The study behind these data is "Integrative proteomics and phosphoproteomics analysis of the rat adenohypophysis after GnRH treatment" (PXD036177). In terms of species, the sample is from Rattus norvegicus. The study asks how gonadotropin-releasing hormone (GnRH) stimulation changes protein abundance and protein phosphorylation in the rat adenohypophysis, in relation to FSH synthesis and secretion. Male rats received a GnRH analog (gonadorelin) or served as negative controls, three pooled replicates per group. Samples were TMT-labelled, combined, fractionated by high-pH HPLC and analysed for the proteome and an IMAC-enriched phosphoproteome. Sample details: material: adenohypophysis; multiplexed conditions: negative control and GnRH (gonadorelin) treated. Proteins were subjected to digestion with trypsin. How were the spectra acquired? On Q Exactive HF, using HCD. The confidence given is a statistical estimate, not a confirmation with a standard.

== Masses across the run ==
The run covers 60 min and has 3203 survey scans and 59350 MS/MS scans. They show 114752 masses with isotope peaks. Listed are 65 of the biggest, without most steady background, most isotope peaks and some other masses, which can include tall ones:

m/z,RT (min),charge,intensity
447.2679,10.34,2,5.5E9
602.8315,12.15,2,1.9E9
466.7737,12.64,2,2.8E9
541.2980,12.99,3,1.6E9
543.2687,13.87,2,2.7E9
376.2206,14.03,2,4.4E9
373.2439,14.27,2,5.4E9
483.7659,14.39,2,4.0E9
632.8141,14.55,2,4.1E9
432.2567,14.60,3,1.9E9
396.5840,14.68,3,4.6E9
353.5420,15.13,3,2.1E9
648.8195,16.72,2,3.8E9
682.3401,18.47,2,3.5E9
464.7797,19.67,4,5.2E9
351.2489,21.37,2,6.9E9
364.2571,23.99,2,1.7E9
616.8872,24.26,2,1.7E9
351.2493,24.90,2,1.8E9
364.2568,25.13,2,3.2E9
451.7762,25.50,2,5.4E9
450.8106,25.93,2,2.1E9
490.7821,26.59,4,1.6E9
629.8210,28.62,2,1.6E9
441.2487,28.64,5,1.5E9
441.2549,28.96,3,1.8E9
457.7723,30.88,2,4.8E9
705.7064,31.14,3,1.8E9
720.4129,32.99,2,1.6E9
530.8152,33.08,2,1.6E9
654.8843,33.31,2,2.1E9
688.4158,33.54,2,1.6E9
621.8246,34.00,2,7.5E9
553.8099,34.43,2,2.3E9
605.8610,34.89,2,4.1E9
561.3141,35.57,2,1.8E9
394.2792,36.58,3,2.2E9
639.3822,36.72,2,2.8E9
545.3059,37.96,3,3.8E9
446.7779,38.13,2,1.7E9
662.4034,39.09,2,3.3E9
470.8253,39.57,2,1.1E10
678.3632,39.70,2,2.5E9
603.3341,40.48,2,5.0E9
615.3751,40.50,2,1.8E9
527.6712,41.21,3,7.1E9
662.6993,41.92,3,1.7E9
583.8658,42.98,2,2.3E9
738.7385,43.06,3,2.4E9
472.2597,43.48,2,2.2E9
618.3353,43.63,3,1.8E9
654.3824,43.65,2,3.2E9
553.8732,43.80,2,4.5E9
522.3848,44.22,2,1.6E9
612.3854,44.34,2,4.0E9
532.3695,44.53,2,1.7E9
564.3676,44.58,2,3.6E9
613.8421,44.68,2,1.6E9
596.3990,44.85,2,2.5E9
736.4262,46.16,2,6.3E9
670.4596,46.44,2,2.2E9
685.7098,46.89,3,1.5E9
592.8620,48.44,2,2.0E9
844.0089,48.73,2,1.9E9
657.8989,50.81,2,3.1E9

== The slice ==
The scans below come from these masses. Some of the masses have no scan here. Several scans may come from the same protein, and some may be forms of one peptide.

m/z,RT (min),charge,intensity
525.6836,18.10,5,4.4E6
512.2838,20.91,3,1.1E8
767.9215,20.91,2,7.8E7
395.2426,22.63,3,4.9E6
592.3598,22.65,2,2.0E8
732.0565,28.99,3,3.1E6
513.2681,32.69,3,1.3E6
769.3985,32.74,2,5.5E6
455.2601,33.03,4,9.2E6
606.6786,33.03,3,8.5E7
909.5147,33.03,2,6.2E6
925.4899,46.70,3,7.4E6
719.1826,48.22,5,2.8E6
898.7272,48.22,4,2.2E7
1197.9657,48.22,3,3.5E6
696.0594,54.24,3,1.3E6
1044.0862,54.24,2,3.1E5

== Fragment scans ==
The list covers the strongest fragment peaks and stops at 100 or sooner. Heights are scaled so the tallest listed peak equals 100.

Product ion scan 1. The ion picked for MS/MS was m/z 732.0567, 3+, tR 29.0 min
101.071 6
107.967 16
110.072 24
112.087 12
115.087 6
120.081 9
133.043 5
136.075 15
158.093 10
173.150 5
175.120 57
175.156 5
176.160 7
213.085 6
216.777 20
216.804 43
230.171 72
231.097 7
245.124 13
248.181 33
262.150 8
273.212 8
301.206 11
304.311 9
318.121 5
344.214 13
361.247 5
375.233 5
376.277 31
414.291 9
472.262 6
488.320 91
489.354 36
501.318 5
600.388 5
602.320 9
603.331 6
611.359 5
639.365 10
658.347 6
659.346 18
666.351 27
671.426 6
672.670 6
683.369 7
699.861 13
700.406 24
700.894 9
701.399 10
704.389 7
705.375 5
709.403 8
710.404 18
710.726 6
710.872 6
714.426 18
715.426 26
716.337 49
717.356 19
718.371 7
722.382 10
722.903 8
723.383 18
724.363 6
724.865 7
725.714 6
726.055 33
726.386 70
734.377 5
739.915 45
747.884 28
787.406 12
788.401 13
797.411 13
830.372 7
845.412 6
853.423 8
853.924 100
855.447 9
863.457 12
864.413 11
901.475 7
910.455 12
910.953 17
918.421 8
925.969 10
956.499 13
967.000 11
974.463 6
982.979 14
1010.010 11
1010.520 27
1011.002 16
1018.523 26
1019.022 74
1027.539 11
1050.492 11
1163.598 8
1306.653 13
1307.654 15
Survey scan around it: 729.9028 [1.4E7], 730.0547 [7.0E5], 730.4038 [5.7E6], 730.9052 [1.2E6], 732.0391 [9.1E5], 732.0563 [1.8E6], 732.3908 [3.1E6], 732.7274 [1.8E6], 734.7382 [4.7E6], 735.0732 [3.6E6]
Ion assignments:
b11++	853.924
y4	488.320
intact tag	230.171
precursor-NH3+++	726.386
y1	175.120
b4	716.337
y11++	739.915
precursor-H2O+++	726.055
b9++	747.884
b14++	1010.520
b8++	666.351
y6	700.406
b12++ isotope	910.953
imm. Y	136.075
y2-NH3	245.124
y12-H2O++	788.401
y12++	797.411
b1	344.214
imm. R-NH3	112.087
b10-H2O++	787.406
b12++	910.455
y7	863.457
b13++	967.000
y9++	639.365
y14++	925.969
y1-NH3	158.093
y13-NH3++	853.423
y2	262.150
b5	830.372
y6-NH3	683.369
b12-H2O++	901.475
y5	603.331
imm. Q	101.071
b2	472.262
b11-NH3++	845.412
PD internal	213.085
y3	375.233
Top candidate: [TMT6plex]-NQEDNSGK[TMT6plex]YPDIISR (confidence 0.99)
Protein: DNA ligase 1 (Lig1, Q9JHY8)

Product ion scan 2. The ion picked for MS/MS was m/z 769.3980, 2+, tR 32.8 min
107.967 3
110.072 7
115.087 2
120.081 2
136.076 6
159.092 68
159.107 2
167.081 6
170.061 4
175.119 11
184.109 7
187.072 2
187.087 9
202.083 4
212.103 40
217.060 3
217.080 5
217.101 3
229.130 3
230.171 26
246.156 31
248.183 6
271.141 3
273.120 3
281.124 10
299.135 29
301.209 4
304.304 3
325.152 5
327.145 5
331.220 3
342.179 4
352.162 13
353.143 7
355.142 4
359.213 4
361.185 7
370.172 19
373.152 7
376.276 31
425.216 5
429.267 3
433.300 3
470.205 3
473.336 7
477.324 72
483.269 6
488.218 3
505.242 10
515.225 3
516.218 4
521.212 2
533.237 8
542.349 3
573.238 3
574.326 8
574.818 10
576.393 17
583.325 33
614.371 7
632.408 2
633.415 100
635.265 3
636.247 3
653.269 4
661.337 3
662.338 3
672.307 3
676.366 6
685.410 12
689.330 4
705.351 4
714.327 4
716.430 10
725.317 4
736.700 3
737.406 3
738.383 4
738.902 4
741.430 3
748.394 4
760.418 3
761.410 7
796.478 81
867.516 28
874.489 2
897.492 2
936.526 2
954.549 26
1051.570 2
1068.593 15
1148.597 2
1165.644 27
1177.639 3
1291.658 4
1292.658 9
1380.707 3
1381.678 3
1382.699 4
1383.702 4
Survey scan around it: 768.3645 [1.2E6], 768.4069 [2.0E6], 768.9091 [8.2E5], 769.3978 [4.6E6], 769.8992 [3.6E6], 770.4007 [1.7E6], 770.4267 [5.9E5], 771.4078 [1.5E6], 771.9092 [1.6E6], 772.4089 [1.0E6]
Ion assignments:
y4	633.415
y5	796.478
y2	477.324
imm. W	159.092
PN internal	212.103
y9++	583.325
y1	376.276
PNS internal	299.135
y6	867.516
y9	1165.644
intact tag	230.171
y7	954.549
PNSA internal	370.172
y3	576.393
y8	1068.593
y9-NH3++	574.818
PNS-H2O internal	281.124
PNSAY internal	533.237
y9-H2O++	574.326
PN-CO internal	184.109
b3	373.152
y10++	676.366
imm. Y	136.076
b3-H2O	355.142
NS internal	202.083
b6-H2O	653.269
b4	470.205
NSA internal	273.120
b2	187.072
y8-NH3	1051.570
Top candidate: EGWPNSAYGVTK[TMT6plex] (confidence 0.99)
Protein: Carbonyl reductase [NADPH] 1 (Cbr1, P47727)

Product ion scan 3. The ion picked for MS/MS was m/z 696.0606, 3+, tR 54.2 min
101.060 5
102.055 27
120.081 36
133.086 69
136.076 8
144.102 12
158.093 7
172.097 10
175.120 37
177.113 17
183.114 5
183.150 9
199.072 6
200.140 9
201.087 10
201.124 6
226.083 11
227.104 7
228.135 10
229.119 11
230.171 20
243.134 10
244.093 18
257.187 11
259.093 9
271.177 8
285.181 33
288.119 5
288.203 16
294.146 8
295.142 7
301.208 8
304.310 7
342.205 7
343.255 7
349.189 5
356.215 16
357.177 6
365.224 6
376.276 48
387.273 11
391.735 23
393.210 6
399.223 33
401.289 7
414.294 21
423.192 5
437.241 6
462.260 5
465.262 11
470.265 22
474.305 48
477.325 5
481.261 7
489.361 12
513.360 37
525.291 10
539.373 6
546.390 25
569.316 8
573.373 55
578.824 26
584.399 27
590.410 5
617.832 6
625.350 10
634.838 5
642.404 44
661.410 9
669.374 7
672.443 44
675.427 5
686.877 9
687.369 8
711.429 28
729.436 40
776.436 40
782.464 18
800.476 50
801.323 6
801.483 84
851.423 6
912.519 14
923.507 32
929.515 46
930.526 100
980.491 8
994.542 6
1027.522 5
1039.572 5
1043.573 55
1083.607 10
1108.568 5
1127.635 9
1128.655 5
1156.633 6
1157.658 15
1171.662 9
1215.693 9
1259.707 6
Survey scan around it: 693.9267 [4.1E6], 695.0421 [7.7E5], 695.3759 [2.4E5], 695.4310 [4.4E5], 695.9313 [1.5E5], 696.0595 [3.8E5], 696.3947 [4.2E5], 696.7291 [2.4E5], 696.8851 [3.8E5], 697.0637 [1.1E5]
Ion assignments:
y8	930.526
y7	801.483
y5	573.373
b8	1043.573
b6	800.476
y4	474.305
b7	929.515
b4	642.404
y6	672.443
b5	729.436
b3	513.360
y1	175.120
b5-H2O	711.429
imm. E	102.055
b2	414.294
intact tag	230.171
EN internal	244.093
b6-H2O	782.464
y2	288.203
y10	1157.658
y8-H2O	912.519
y3	387.273
VE internal	229.119
EN-H2O internal	226.083
AE internal	201.087
NL internal	228.135
LE internal	243.134
NL-CO internal	200.140
EE internal	259.093
b1	301.208
y2-NH3	271.177
y1-NH3	158.093
IVE internal	342.205
ENL internal	357.177
b9	1156.633
VE-CO internal	201.124
a9	1128.655
ESA internal	288.119
Top candidate: [TMT6plex]-AIVESAENLEEVVSVLR (confidence 0.99)
Protein: UPF0415 protein C7orf25 homolog (Q5M888)

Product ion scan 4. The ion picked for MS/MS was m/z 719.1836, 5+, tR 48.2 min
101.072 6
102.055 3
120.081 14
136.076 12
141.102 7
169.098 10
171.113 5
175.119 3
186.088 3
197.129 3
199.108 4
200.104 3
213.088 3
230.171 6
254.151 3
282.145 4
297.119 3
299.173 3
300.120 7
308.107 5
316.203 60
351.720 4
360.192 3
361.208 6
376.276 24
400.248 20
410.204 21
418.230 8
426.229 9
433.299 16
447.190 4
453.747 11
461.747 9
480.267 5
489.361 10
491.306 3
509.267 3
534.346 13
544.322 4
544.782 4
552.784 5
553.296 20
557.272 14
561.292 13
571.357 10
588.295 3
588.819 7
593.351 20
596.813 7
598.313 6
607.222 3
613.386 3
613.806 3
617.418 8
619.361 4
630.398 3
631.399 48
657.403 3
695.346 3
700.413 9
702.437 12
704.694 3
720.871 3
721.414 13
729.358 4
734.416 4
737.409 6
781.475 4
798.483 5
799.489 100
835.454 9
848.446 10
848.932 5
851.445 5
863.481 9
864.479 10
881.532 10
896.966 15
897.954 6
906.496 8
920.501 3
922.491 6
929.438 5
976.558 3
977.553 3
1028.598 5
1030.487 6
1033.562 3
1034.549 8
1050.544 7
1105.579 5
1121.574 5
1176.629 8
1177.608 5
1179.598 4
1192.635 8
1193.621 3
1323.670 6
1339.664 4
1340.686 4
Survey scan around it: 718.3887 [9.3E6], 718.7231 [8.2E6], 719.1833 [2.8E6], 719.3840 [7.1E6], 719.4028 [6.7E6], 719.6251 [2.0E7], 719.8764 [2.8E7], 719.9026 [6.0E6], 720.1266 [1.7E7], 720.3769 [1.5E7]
Ion assignments:
y1	376.276
y15++	896.966
imm. F	120.081
imm. Y	136.076
y14++	848.446
y4-H2O	700.413
intact tag	230.171
imm. Q	101.072
y15+++	598.313
b8	1030.487
b7	929.438
y3	619.361
b5	729.358
imm. E	102.055
y7-NH3	1033.562
y2	491.306
Top candidate: [TMT6plex]-SPEEGAETPVYLALLPPGAEGPHGQFVQDK[TMT6plex] (confidence 0.90)
Protein: Carbonyl reductase [NADPH] 1 (Cbr1, P47727)

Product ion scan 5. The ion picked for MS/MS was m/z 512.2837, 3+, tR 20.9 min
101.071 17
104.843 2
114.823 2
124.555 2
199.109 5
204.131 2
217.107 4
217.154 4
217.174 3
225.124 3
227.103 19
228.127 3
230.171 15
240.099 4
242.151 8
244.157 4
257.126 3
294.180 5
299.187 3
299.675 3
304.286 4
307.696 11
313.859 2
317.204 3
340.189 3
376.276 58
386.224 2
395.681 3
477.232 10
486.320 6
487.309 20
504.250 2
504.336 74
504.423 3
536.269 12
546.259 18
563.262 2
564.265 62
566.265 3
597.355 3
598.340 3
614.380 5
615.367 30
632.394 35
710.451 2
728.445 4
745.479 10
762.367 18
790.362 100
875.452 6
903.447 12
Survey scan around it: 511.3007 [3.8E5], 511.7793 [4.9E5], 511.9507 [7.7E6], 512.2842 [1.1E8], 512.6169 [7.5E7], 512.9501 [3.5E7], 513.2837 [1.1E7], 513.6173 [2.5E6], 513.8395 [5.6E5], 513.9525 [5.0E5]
Ion assignments:
b5	790.362
y2	504.336
b3	564.265
y1	376.276
y3	632.394
y3-NH3	615.367
y2-NH3	487.309
PE internal	227.103
a5	762.367
b3-H2O	546.259
imm. Q	101.071
intact tag	230.171
b6	903.447
a3	536.269
y4	745.479
b2	477.232
LQ internal	242.151
a6	875.452
y3-H2O	614.380
PE-CO internal	199.109
y2-NH3++	244.157
QQ internal	257.126
PEL internal	340.189
b1	317.204
Top candidate: [TMT6plex]-SC[Carbamidomethyl]SPELQQK[TMT6plex] (confidence 0.99)
Protein: Carbonyl reductase [NADPH] 1 (Cbr1, P47727)

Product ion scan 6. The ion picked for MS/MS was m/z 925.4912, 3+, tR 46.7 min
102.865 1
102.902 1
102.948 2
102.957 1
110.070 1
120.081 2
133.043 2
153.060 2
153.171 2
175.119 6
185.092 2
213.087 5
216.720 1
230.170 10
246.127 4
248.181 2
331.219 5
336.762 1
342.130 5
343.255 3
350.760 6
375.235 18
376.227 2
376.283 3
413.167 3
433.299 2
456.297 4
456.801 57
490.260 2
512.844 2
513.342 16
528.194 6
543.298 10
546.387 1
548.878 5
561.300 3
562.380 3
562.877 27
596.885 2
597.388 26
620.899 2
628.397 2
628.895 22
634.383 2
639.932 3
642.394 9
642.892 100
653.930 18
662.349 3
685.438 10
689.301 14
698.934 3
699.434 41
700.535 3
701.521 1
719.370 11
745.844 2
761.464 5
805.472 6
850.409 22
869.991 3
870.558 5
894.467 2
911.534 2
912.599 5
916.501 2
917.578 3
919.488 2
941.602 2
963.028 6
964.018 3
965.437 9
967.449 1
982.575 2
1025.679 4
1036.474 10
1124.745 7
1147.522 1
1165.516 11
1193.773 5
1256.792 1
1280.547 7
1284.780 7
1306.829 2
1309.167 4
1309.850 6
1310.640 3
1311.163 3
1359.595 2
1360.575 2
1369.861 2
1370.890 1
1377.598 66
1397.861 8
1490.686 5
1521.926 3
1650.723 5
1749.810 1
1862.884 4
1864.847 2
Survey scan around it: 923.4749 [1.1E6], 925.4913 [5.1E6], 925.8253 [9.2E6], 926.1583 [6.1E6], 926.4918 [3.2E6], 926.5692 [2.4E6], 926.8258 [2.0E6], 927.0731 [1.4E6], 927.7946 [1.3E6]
Ion assignments:
b7++	642.892
y13	1377.598
b4++	456.801
b8++	699.434
b6++	562.877
y8	850.409
y3	375.235
b5++	513.342
y13++	689.301
y11	1165.516
y7	719.370
y10	1036.474
intact tag	230.170
y9	965.437
b8	1397.861
b7	1284.780
b6	1124.745
y12	1280.547
y1	175.119
PDEAD internal	528.194
b2++	350.760
b13++	963.028
b10++	805.472
PD internal	213.087
PDE internal	342.130
y15	1650.723
y14	1490.686
b4	912.599
b5	1025.679
PDEA internal	413.167
b1	343.255
b11++	869.991
y5	561.300
y6	662.349
y13-H2O	1359.595
a8	1369.861
precursor-H2O+++	919.488
y4	490.260
y13-NH3	1360.575
b7-NH3++	634.383
y14++	745.844
imm. C(cam)	133.043
PD-CO internal	185.092
Top candidate: [TMT6plex]-LK[TMT6plex]PDIVC[Carbamidomethyl]IPDEADMGTADSLR (confidence 0.99)
Protein: Translation initiation factor eIF2B subunit gamma (Eif2b3, P70541)

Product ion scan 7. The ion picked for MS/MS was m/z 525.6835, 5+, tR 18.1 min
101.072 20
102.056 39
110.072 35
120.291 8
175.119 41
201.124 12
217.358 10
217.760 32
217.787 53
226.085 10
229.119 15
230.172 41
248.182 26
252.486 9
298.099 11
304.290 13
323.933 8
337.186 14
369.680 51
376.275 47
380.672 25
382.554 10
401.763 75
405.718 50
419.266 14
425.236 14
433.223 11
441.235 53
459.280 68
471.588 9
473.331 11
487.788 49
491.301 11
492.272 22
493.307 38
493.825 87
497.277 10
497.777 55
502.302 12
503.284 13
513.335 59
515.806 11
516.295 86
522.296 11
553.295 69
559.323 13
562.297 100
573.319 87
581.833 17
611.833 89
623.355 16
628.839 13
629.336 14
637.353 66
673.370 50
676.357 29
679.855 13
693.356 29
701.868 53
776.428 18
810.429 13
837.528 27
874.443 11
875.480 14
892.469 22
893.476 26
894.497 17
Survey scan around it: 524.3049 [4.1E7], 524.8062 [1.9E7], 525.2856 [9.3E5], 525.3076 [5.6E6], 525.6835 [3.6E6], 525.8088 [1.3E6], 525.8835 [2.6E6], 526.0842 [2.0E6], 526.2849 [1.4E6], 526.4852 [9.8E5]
Ion assignments:
y7++	562.297
y8++	611.833
b7++	573.319
b6++	516.295
b3++	401.763
y7-H2O++	553.295
b4++	459.280
b8++	637.353
y2	513.335
y6++	497.777
y5++	441.235
b9++	701.868
y4++	405.718
y3	673.370
b5++	487.788
y1	376.275
intact tag	230.172
imm. E	102.056
imm. H	110.072
y9++	676.357
b9-NH3++	693.356
imm. Q	101.072
EV internal	229.119
b8-NH3++ isotope	629.336
y3++	337.186
y4	810.429
b8-NH3++	628.839
EV-CO internal	201.124
HC[Carbamidomethyl] internal	298.099
Top candidate: [TMT6plex]-TNK[TMT6plex]N[Deamidated]GGNQEVEIAHC[Carbamidomethyl]HK[TMT6plex] (confidence 0.98)
Protein: cAMP-dependent protein kinase type II-alpha regulatory subunit (Prkar2a, P12368)

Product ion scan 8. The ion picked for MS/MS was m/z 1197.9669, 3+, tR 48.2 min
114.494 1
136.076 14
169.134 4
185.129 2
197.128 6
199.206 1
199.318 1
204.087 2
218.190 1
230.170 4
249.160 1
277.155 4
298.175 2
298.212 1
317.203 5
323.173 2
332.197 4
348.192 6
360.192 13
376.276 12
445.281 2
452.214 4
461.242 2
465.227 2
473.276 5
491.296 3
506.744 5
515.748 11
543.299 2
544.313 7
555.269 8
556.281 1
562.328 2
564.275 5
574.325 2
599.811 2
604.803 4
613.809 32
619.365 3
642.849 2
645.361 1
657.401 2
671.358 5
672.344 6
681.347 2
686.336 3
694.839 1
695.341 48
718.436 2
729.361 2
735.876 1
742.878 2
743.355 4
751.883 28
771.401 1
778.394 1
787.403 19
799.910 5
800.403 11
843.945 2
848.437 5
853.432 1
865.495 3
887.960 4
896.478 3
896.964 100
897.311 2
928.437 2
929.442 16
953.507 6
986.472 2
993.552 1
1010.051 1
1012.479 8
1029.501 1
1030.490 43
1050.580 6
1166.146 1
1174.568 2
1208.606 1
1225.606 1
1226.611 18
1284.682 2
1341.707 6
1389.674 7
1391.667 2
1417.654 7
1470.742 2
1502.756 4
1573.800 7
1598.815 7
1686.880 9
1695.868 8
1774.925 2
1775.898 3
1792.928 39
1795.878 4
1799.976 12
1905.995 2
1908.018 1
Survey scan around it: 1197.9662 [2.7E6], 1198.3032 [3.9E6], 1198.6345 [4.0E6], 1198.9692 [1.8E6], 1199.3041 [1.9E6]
Same neutral mass as scan 4, in a different charge state and at about the same time. The peaks in common include scan 4's b5, b7, b8, y1, y2, y3, y14++ and y15++.
Ion assignments:
y15++	896.964
b8	1030.490
y15	1792.928
b10	1226.611
b7	929.442
imm. Y	136.076
PVY internal	360.192
y1	376.276
b15	1799.976
b6	800.403
b14	1686.880
y14	1695.868
b8-H2O	1012.479
PVYLA internal	544.313
y13	1598.815
b11	1389.674
b13	1573.800
y7	1050.580
y16++	953.507
PV internal	197.128
YLA internal	348.192
y10	1341.707
b4	672.344
PVYL internal	473.276
y14++	848.437
y10++	671.358
y13++	799.910
b1	317.203
b12	1502.756
PV-CO internal	169.134
YL internal	277.155
intact tag	230.170
PPGAE internal	452.214
y15-H2O++	887.960
y2	491.296
y3	619.365
y15-NH3	1775.898
y5	865.495
PVYLAL internal	657.401
y9	1284.682
b3	543.299
TPV internal	298.175
y15-H2O	1774.925
b5	729.361
y16	1905.995
y9++	642.849
y4	718.436
y11	1470.742
LA internal	185.129
PPGA internal	323.173
TPVY internal	461.242
YL-CO internal	249.160
y11++	735.876
LAL internal	298.212
y6	993.552
b10-H2O	1208.606
y17++	1010.051
y12++	771.401
Top candidate: [TMT6plex]-SPEEGAETPVYLALLPPGAEGPHGQFVQDK[TMT6plex] (confidence 0.99)
Protein: Carbonyl reductase [NADPH] 1 (Cbr1, P47727)

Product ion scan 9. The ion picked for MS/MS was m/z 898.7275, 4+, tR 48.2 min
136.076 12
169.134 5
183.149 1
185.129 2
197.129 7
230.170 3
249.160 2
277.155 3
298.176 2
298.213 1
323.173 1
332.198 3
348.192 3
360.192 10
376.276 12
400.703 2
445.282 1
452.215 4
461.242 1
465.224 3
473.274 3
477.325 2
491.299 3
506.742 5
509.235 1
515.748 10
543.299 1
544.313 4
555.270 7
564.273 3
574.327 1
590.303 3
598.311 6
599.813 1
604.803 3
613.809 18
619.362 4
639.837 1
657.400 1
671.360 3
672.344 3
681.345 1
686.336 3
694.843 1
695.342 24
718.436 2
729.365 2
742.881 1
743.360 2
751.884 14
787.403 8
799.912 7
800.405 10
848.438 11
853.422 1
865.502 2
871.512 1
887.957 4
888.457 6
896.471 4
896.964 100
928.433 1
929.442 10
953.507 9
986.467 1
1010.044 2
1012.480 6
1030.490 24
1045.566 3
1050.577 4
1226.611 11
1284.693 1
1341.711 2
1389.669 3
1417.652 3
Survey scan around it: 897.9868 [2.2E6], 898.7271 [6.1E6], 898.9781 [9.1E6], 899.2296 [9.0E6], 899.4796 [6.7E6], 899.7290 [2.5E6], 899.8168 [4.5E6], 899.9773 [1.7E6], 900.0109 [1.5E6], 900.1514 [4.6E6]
Same neutral mass as scan 4, in a different charge state and at about the same time. The peaks in common include scan 4's b7, b8, y1, y2, y3, y14++, y15++ and y15+++.
Ion assignments:
y15++	896.964
b8	1030.490
y1	376.276
imm. Y	136.076
y14++	848.438
b10	1226.611
PVY internal	360.192
b6	800.405
b7	929.442
y16++	953.507
y13++	799.912
PV internal	197.129
b8-H2O	1012.480
y15+++	598.311
y15-NH3++	888.457
PV-CO internal	169.134
y15-H2O++	887.957
PVYLA internal	544.313
y3	619.362
PPGAE internal	452.215
y7	1050.577
b11	1389.669
YLA internal	348.192
b4	672.344
PVYL internal	473.274
YL internal	277.155
intact tag	230.170
y2	491.299
y10++	671.360
y18++	1045.566
y5	865.502
y17++	1010.044
y10	1341.711
y4	718.436
b5	729.365
TPV internal	298.176
YL-CO internal	249.160
LA internal	185.129
LAL internal	298.213
y9	1284.693
PVYLAL internal	657.400
b3	543.299
PPGA internal	323.173
TPVY internal	461.242
PPGAEG internal	509.235
Top candidate: [TMT6plex]-SPEEGAETPVYLALLPPGAEGPHGQFVQDK[TMT6plex] (confidence 0.99)
Protein: Carbonyl reductase [NADPH] 1 (Cbr1, P47727)

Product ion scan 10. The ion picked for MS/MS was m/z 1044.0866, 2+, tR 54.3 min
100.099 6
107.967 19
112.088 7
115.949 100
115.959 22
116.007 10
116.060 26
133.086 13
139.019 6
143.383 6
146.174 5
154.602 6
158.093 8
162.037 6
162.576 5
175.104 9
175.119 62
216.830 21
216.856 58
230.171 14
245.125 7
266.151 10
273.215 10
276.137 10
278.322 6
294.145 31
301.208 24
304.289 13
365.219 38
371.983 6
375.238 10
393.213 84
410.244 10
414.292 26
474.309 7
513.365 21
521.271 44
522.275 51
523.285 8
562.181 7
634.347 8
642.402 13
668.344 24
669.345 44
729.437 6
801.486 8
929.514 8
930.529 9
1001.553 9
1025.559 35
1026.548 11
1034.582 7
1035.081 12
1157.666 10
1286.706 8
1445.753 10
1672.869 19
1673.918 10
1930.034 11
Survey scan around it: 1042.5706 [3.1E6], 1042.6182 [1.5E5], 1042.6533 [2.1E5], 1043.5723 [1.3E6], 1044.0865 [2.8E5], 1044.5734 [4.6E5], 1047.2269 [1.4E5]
Ion assignments:
y1	175.119
b8-H2O	1025.559
b2	414.292
b1	301.208
b3	513.365
y15	1672.869
intact tag	230.171
b4	642.402
precursor-NH3++	1035.081
b8-NH3	1026.548
y10	1157.666
a1	273.215
y8	930.529
y1-NH3	158.093
y7	801.486
b7	929.514
y11	1286.706
precursor-H2O++	1034.582
y4	474.309
imm. R-NH3	112.088
b5	729.437
Top candidate: [TMT6plex]-AIVESAENLEEVVSVLR as its M+1 isotope (confidence 0.99)
Protein: UPF0415 protein C7orf25 homolog (Q5M888)

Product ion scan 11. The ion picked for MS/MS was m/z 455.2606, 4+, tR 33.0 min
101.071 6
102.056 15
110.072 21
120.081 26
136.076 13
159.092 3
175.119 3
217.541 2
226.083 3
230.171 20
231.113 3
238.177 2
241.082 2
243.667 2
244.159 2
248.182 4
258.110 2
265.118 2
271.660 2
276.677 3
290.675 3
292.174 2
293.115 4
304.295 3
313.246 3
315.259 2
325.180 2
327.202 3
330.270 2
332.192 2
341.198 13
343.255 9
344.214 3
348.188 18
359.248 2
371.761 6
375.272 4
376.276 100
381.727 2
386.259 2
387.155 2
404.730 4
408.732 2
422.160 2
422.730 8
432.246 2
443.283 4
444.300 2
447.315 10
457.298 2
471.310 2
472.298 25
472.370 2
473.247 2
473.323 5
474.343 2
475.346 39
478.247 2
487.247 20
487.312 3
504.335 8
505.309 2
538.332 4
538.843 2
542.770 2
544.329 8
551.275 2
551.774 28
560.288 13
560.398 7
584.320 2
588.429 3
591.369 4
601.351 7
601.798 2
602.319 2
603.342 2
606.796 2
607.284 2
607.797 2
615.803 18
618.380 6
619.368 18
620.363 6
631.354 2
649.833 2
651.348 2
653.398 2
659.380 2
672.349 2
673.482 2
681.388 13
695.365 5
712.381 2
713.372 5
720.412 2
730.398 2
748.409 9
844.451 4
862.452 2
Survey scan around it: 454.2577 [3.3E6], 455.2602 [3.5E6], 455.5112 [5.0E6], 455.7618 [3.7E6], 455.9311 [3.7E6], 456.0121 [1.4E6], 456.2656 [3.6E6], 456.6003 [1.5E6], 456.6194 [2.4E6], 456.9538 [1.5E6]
Ion assignments:
y1	376.276
y2	475.346
b7++	551.774
imm. H	110.072
b6++	487.247
intact tag	230.171
b8++	615.803
imm. E	102.056
b4	681.388
imm. Y	136.076
b4++	341.198
b5++	422.730
b3	544.329
imm. Q	101.071
b10-NH3++	713.372
YE internal	293.115
b5	844.451
y3	588.429
b1	344.214
b2	457.298
a4	653.398
y2++	238.177
b4-H2O++	332.192
YE-CO internal	265.118
b6-H2O++	478.247
EQ internal	258.110
y1-NH3	359.248
b8-H2O++	606.796
b9++	672.349
b7-H2O++	542.770
b8-NH3++	607.284
Top candidate: [TMT6plex]-NISHYEEQLVK[TMT6plex] (confidence 0.99)
Protein: cAMP-dependent protein kinase type II-alpha regulatory subunit (Prkar2a, P12368)

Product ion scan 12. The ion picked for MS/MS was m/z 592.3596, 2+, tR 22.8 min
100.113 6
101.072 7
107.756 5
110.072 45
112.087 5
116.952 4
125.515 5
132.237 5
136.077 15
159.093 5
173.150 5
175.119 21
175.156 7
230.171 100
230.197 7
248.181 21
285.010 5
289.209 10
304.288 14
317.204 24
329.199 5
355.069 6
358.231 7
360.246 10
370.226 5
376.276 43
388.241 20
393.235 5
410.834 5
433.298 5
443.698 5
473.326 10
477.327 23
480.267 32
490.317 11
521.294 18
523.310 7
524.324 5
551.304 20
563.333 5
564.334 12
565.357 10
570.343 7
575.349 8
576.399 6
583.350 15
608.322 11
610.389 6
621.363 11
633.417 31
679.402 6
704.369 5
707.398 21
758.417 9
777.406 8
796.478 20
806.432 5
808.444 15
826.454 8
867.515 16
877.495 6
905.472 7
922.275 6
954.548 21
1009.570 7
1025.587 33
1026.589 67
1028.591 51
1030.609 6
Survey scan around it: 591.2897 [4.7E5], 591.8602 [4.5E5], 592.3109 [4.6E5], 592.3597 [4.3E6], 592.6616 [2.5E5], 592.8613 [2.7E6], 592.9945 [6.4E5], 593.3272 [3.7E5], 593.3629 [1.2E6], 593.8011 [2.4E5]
Against scan 2, this peptide measures about 354.08 Da lighter. Shared peaks include that scan's y1, y2, y3, y4, y5 and y6.
Ion assignments:
intact tag	230.171
y1	376.276
y4	633.417
b1	317.204
y2	477.327
b5	707.398
b2	388.241
y5	796.478
b3	551.304
y6	867.515
precursor-H2O++	583.350
b6	808.444
imm. Y	136.077
b4	608.322
a2	360.246
a1	289.209
a3	523.310
a5	679.402
y3	576.399
b2-H2O	370.226
Top candidate: [TMT6plex]-SAYGVTK[TMT6plex] (confidence 0.99)
Protein: Carbonyl reductase [NADPH] 1 (Cbr1, P47727)

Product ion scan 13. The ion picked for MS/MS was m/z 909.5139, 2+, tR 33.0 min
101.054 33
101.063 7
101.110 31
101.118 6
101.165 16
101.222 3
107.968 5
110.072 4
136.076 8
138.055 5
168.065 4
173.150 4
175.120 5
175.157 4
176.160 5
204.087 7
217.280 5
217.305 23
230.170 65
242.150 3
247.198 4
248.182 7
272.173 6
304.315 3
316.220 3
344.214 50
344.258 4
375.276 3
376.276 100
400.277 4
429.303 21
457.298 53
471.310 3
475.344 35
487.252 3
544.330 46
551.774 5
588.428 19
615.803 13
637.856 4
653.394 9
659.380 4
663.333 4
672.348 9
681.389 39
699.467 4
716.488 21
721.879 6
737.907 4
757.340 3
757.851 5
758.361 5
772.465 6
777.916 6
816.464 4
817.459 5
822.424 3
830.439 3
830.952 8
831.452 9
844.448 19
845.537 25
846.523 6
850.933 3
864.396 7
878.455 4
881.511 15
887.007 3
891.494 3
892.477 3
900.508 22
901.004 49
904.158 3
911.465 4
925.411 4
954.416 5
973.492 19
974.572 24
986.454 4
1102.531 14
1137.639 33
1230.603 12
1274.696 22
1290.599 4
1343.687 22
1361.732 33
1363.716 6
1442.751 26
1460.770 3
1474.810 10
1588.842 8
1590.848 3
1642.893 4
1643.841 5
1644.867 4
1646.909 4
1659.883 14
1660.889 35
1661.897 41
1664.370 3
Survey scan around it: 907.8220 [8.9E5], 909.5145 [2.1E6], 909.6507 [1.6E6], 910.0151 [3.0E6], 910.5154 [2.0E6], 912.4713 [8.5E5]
Same neutral mass as scan 11, at another charge and at about the same time. The peaks in common include that scan's b5, b6++, b7++, b8++, b9++, y1, y2 and y3.
Ion assignments:
y1	376.276
intact tag	230.170
b2	457.298
b1	344.214
precursor-NH3++	901.004
b3	544.330
b4	681.389
y2	475.344
y9	1361.732
y7	1137.639
b10	1442.751
y5	845.537
y6	974.572
y8	1274.696
b9	1343.687
precursor-H2O++	900.508
y4	716.488
a2	429.303
y3	588.428
b5	844.448
b6	973.492
b7	1102.531
b8++	615.803
b8	1230.603
y10	1474.810
b9++	672.348
a4	653.394
imm. Y	136.076
b10++	721.879
b7++	551.774
y4-NH3	699.467
imm. H	110.072
b9-H2O++	663.333
y8++	637.856
y10++	737.907
a1	316.220
b6++	487.252
QL internal	242.150
Top candidate: [TMT6plex]-NISHYEEQLVK[TMT6plex] (confidence 0.99)
Protein: cAMP-dependent protein kinase type II-alpha regulatory subunit (Prkar2a, P12368)

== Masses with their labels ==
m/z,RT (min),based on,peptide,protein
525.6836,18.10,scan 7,[TMT6plex]-TNK[TMT6plex]N[Deamidated]GGNQEVEIAHC[Carbamidomethyl]HK[TMT6plex],Prkar2a
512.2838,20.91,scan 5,[TMT6plex]-SC[Carbamidomethyl]SPELQQK[TMT6plex],Cbr1
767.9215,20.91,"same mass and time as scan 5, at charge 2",[TMT6plex]-SC[Carbamidomethyl]SPELQQK[TMT6plex],Cbr1
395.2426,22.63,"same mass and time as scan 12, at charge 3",[TMT6plex]-SAYGVTK[TMT6plex],Cbr1
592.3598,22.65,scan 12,[TMT6plex]-SAYGVTK[TMT6plex],Cbr1
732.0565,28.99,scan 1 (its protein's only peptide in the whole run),[TMT6plex]-NQEDNSGK[TMT6plex]YPDIISR,Lig1 (rests on one peptide)
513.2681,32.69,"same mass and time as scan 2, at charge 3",EGWPNSAYGVTK[TMT6plex],Cbr1
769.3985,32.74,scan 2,EGWPNSAYGVTK[TMT6plex],Cbr1
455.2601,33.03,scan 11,[TMT6plex]-NISHYEEQLVK[TMT6plex],Prkar2a
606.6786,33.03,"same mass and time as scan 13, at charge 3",[TMT6plex]-NISHYEEQLVK[TMT6plex],Prkar2a
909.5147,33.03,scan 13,[TMT6plex]-NISHYEEQLVK[TMT6plex],Prkar2a
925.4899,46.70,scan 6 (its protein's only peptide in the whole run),[TMT6plex]-LK[TMT6plex]PDIVC[Carbamidomethyl]IPDEADMGTADSLR,Eif2b3 (rests on one peptide)
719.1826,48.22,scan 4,[TMT6plex]-SPEEGAETPVYLALLPPGAEGPHGQFVQDK[TMT6plex],Cbr1
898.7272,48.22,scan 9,[TMT6plex]-SPEEGAETPVYLALLPPGAEGPHGQFVQDK[TMT6plex],Cbr1
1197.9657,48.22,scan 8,[TMT6plex]-SPEEGAETPVYLALLPPGAEGPHGQFVQDK[TMT6plex],Cbr1
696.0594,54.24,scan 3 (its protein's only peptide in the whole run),[TMT6plex]-AIVESAENLEEVVSVLR,UPF0415 protein C7orf25 homolog (Q5M888) (rests on one peptide)
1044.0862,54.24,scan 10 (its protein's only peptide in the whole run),[TMT6plex]-AIVESAENLEEVVSVLR as its M+1 isotope,UPF0415 protein C7orf25 homolog (Q5M888) (rests on one peptide)

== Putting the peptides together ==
- Scans 2, 4, 5, 8, 9 and 12: 4 peptides of Carbonyl reductase [NADPH] 1 (Cbr1, P47727). These scans cover residues 149-157, 187-198 and 243-272 of its 277 residues.
- Scans 7, 11 and 13: 2 peptides of cAMP-dependent protein kinase type II-alpha regulatory subunit (Prkar2a, P12368). These scans cover residues 313-329 and 378-388 of its 401 residues.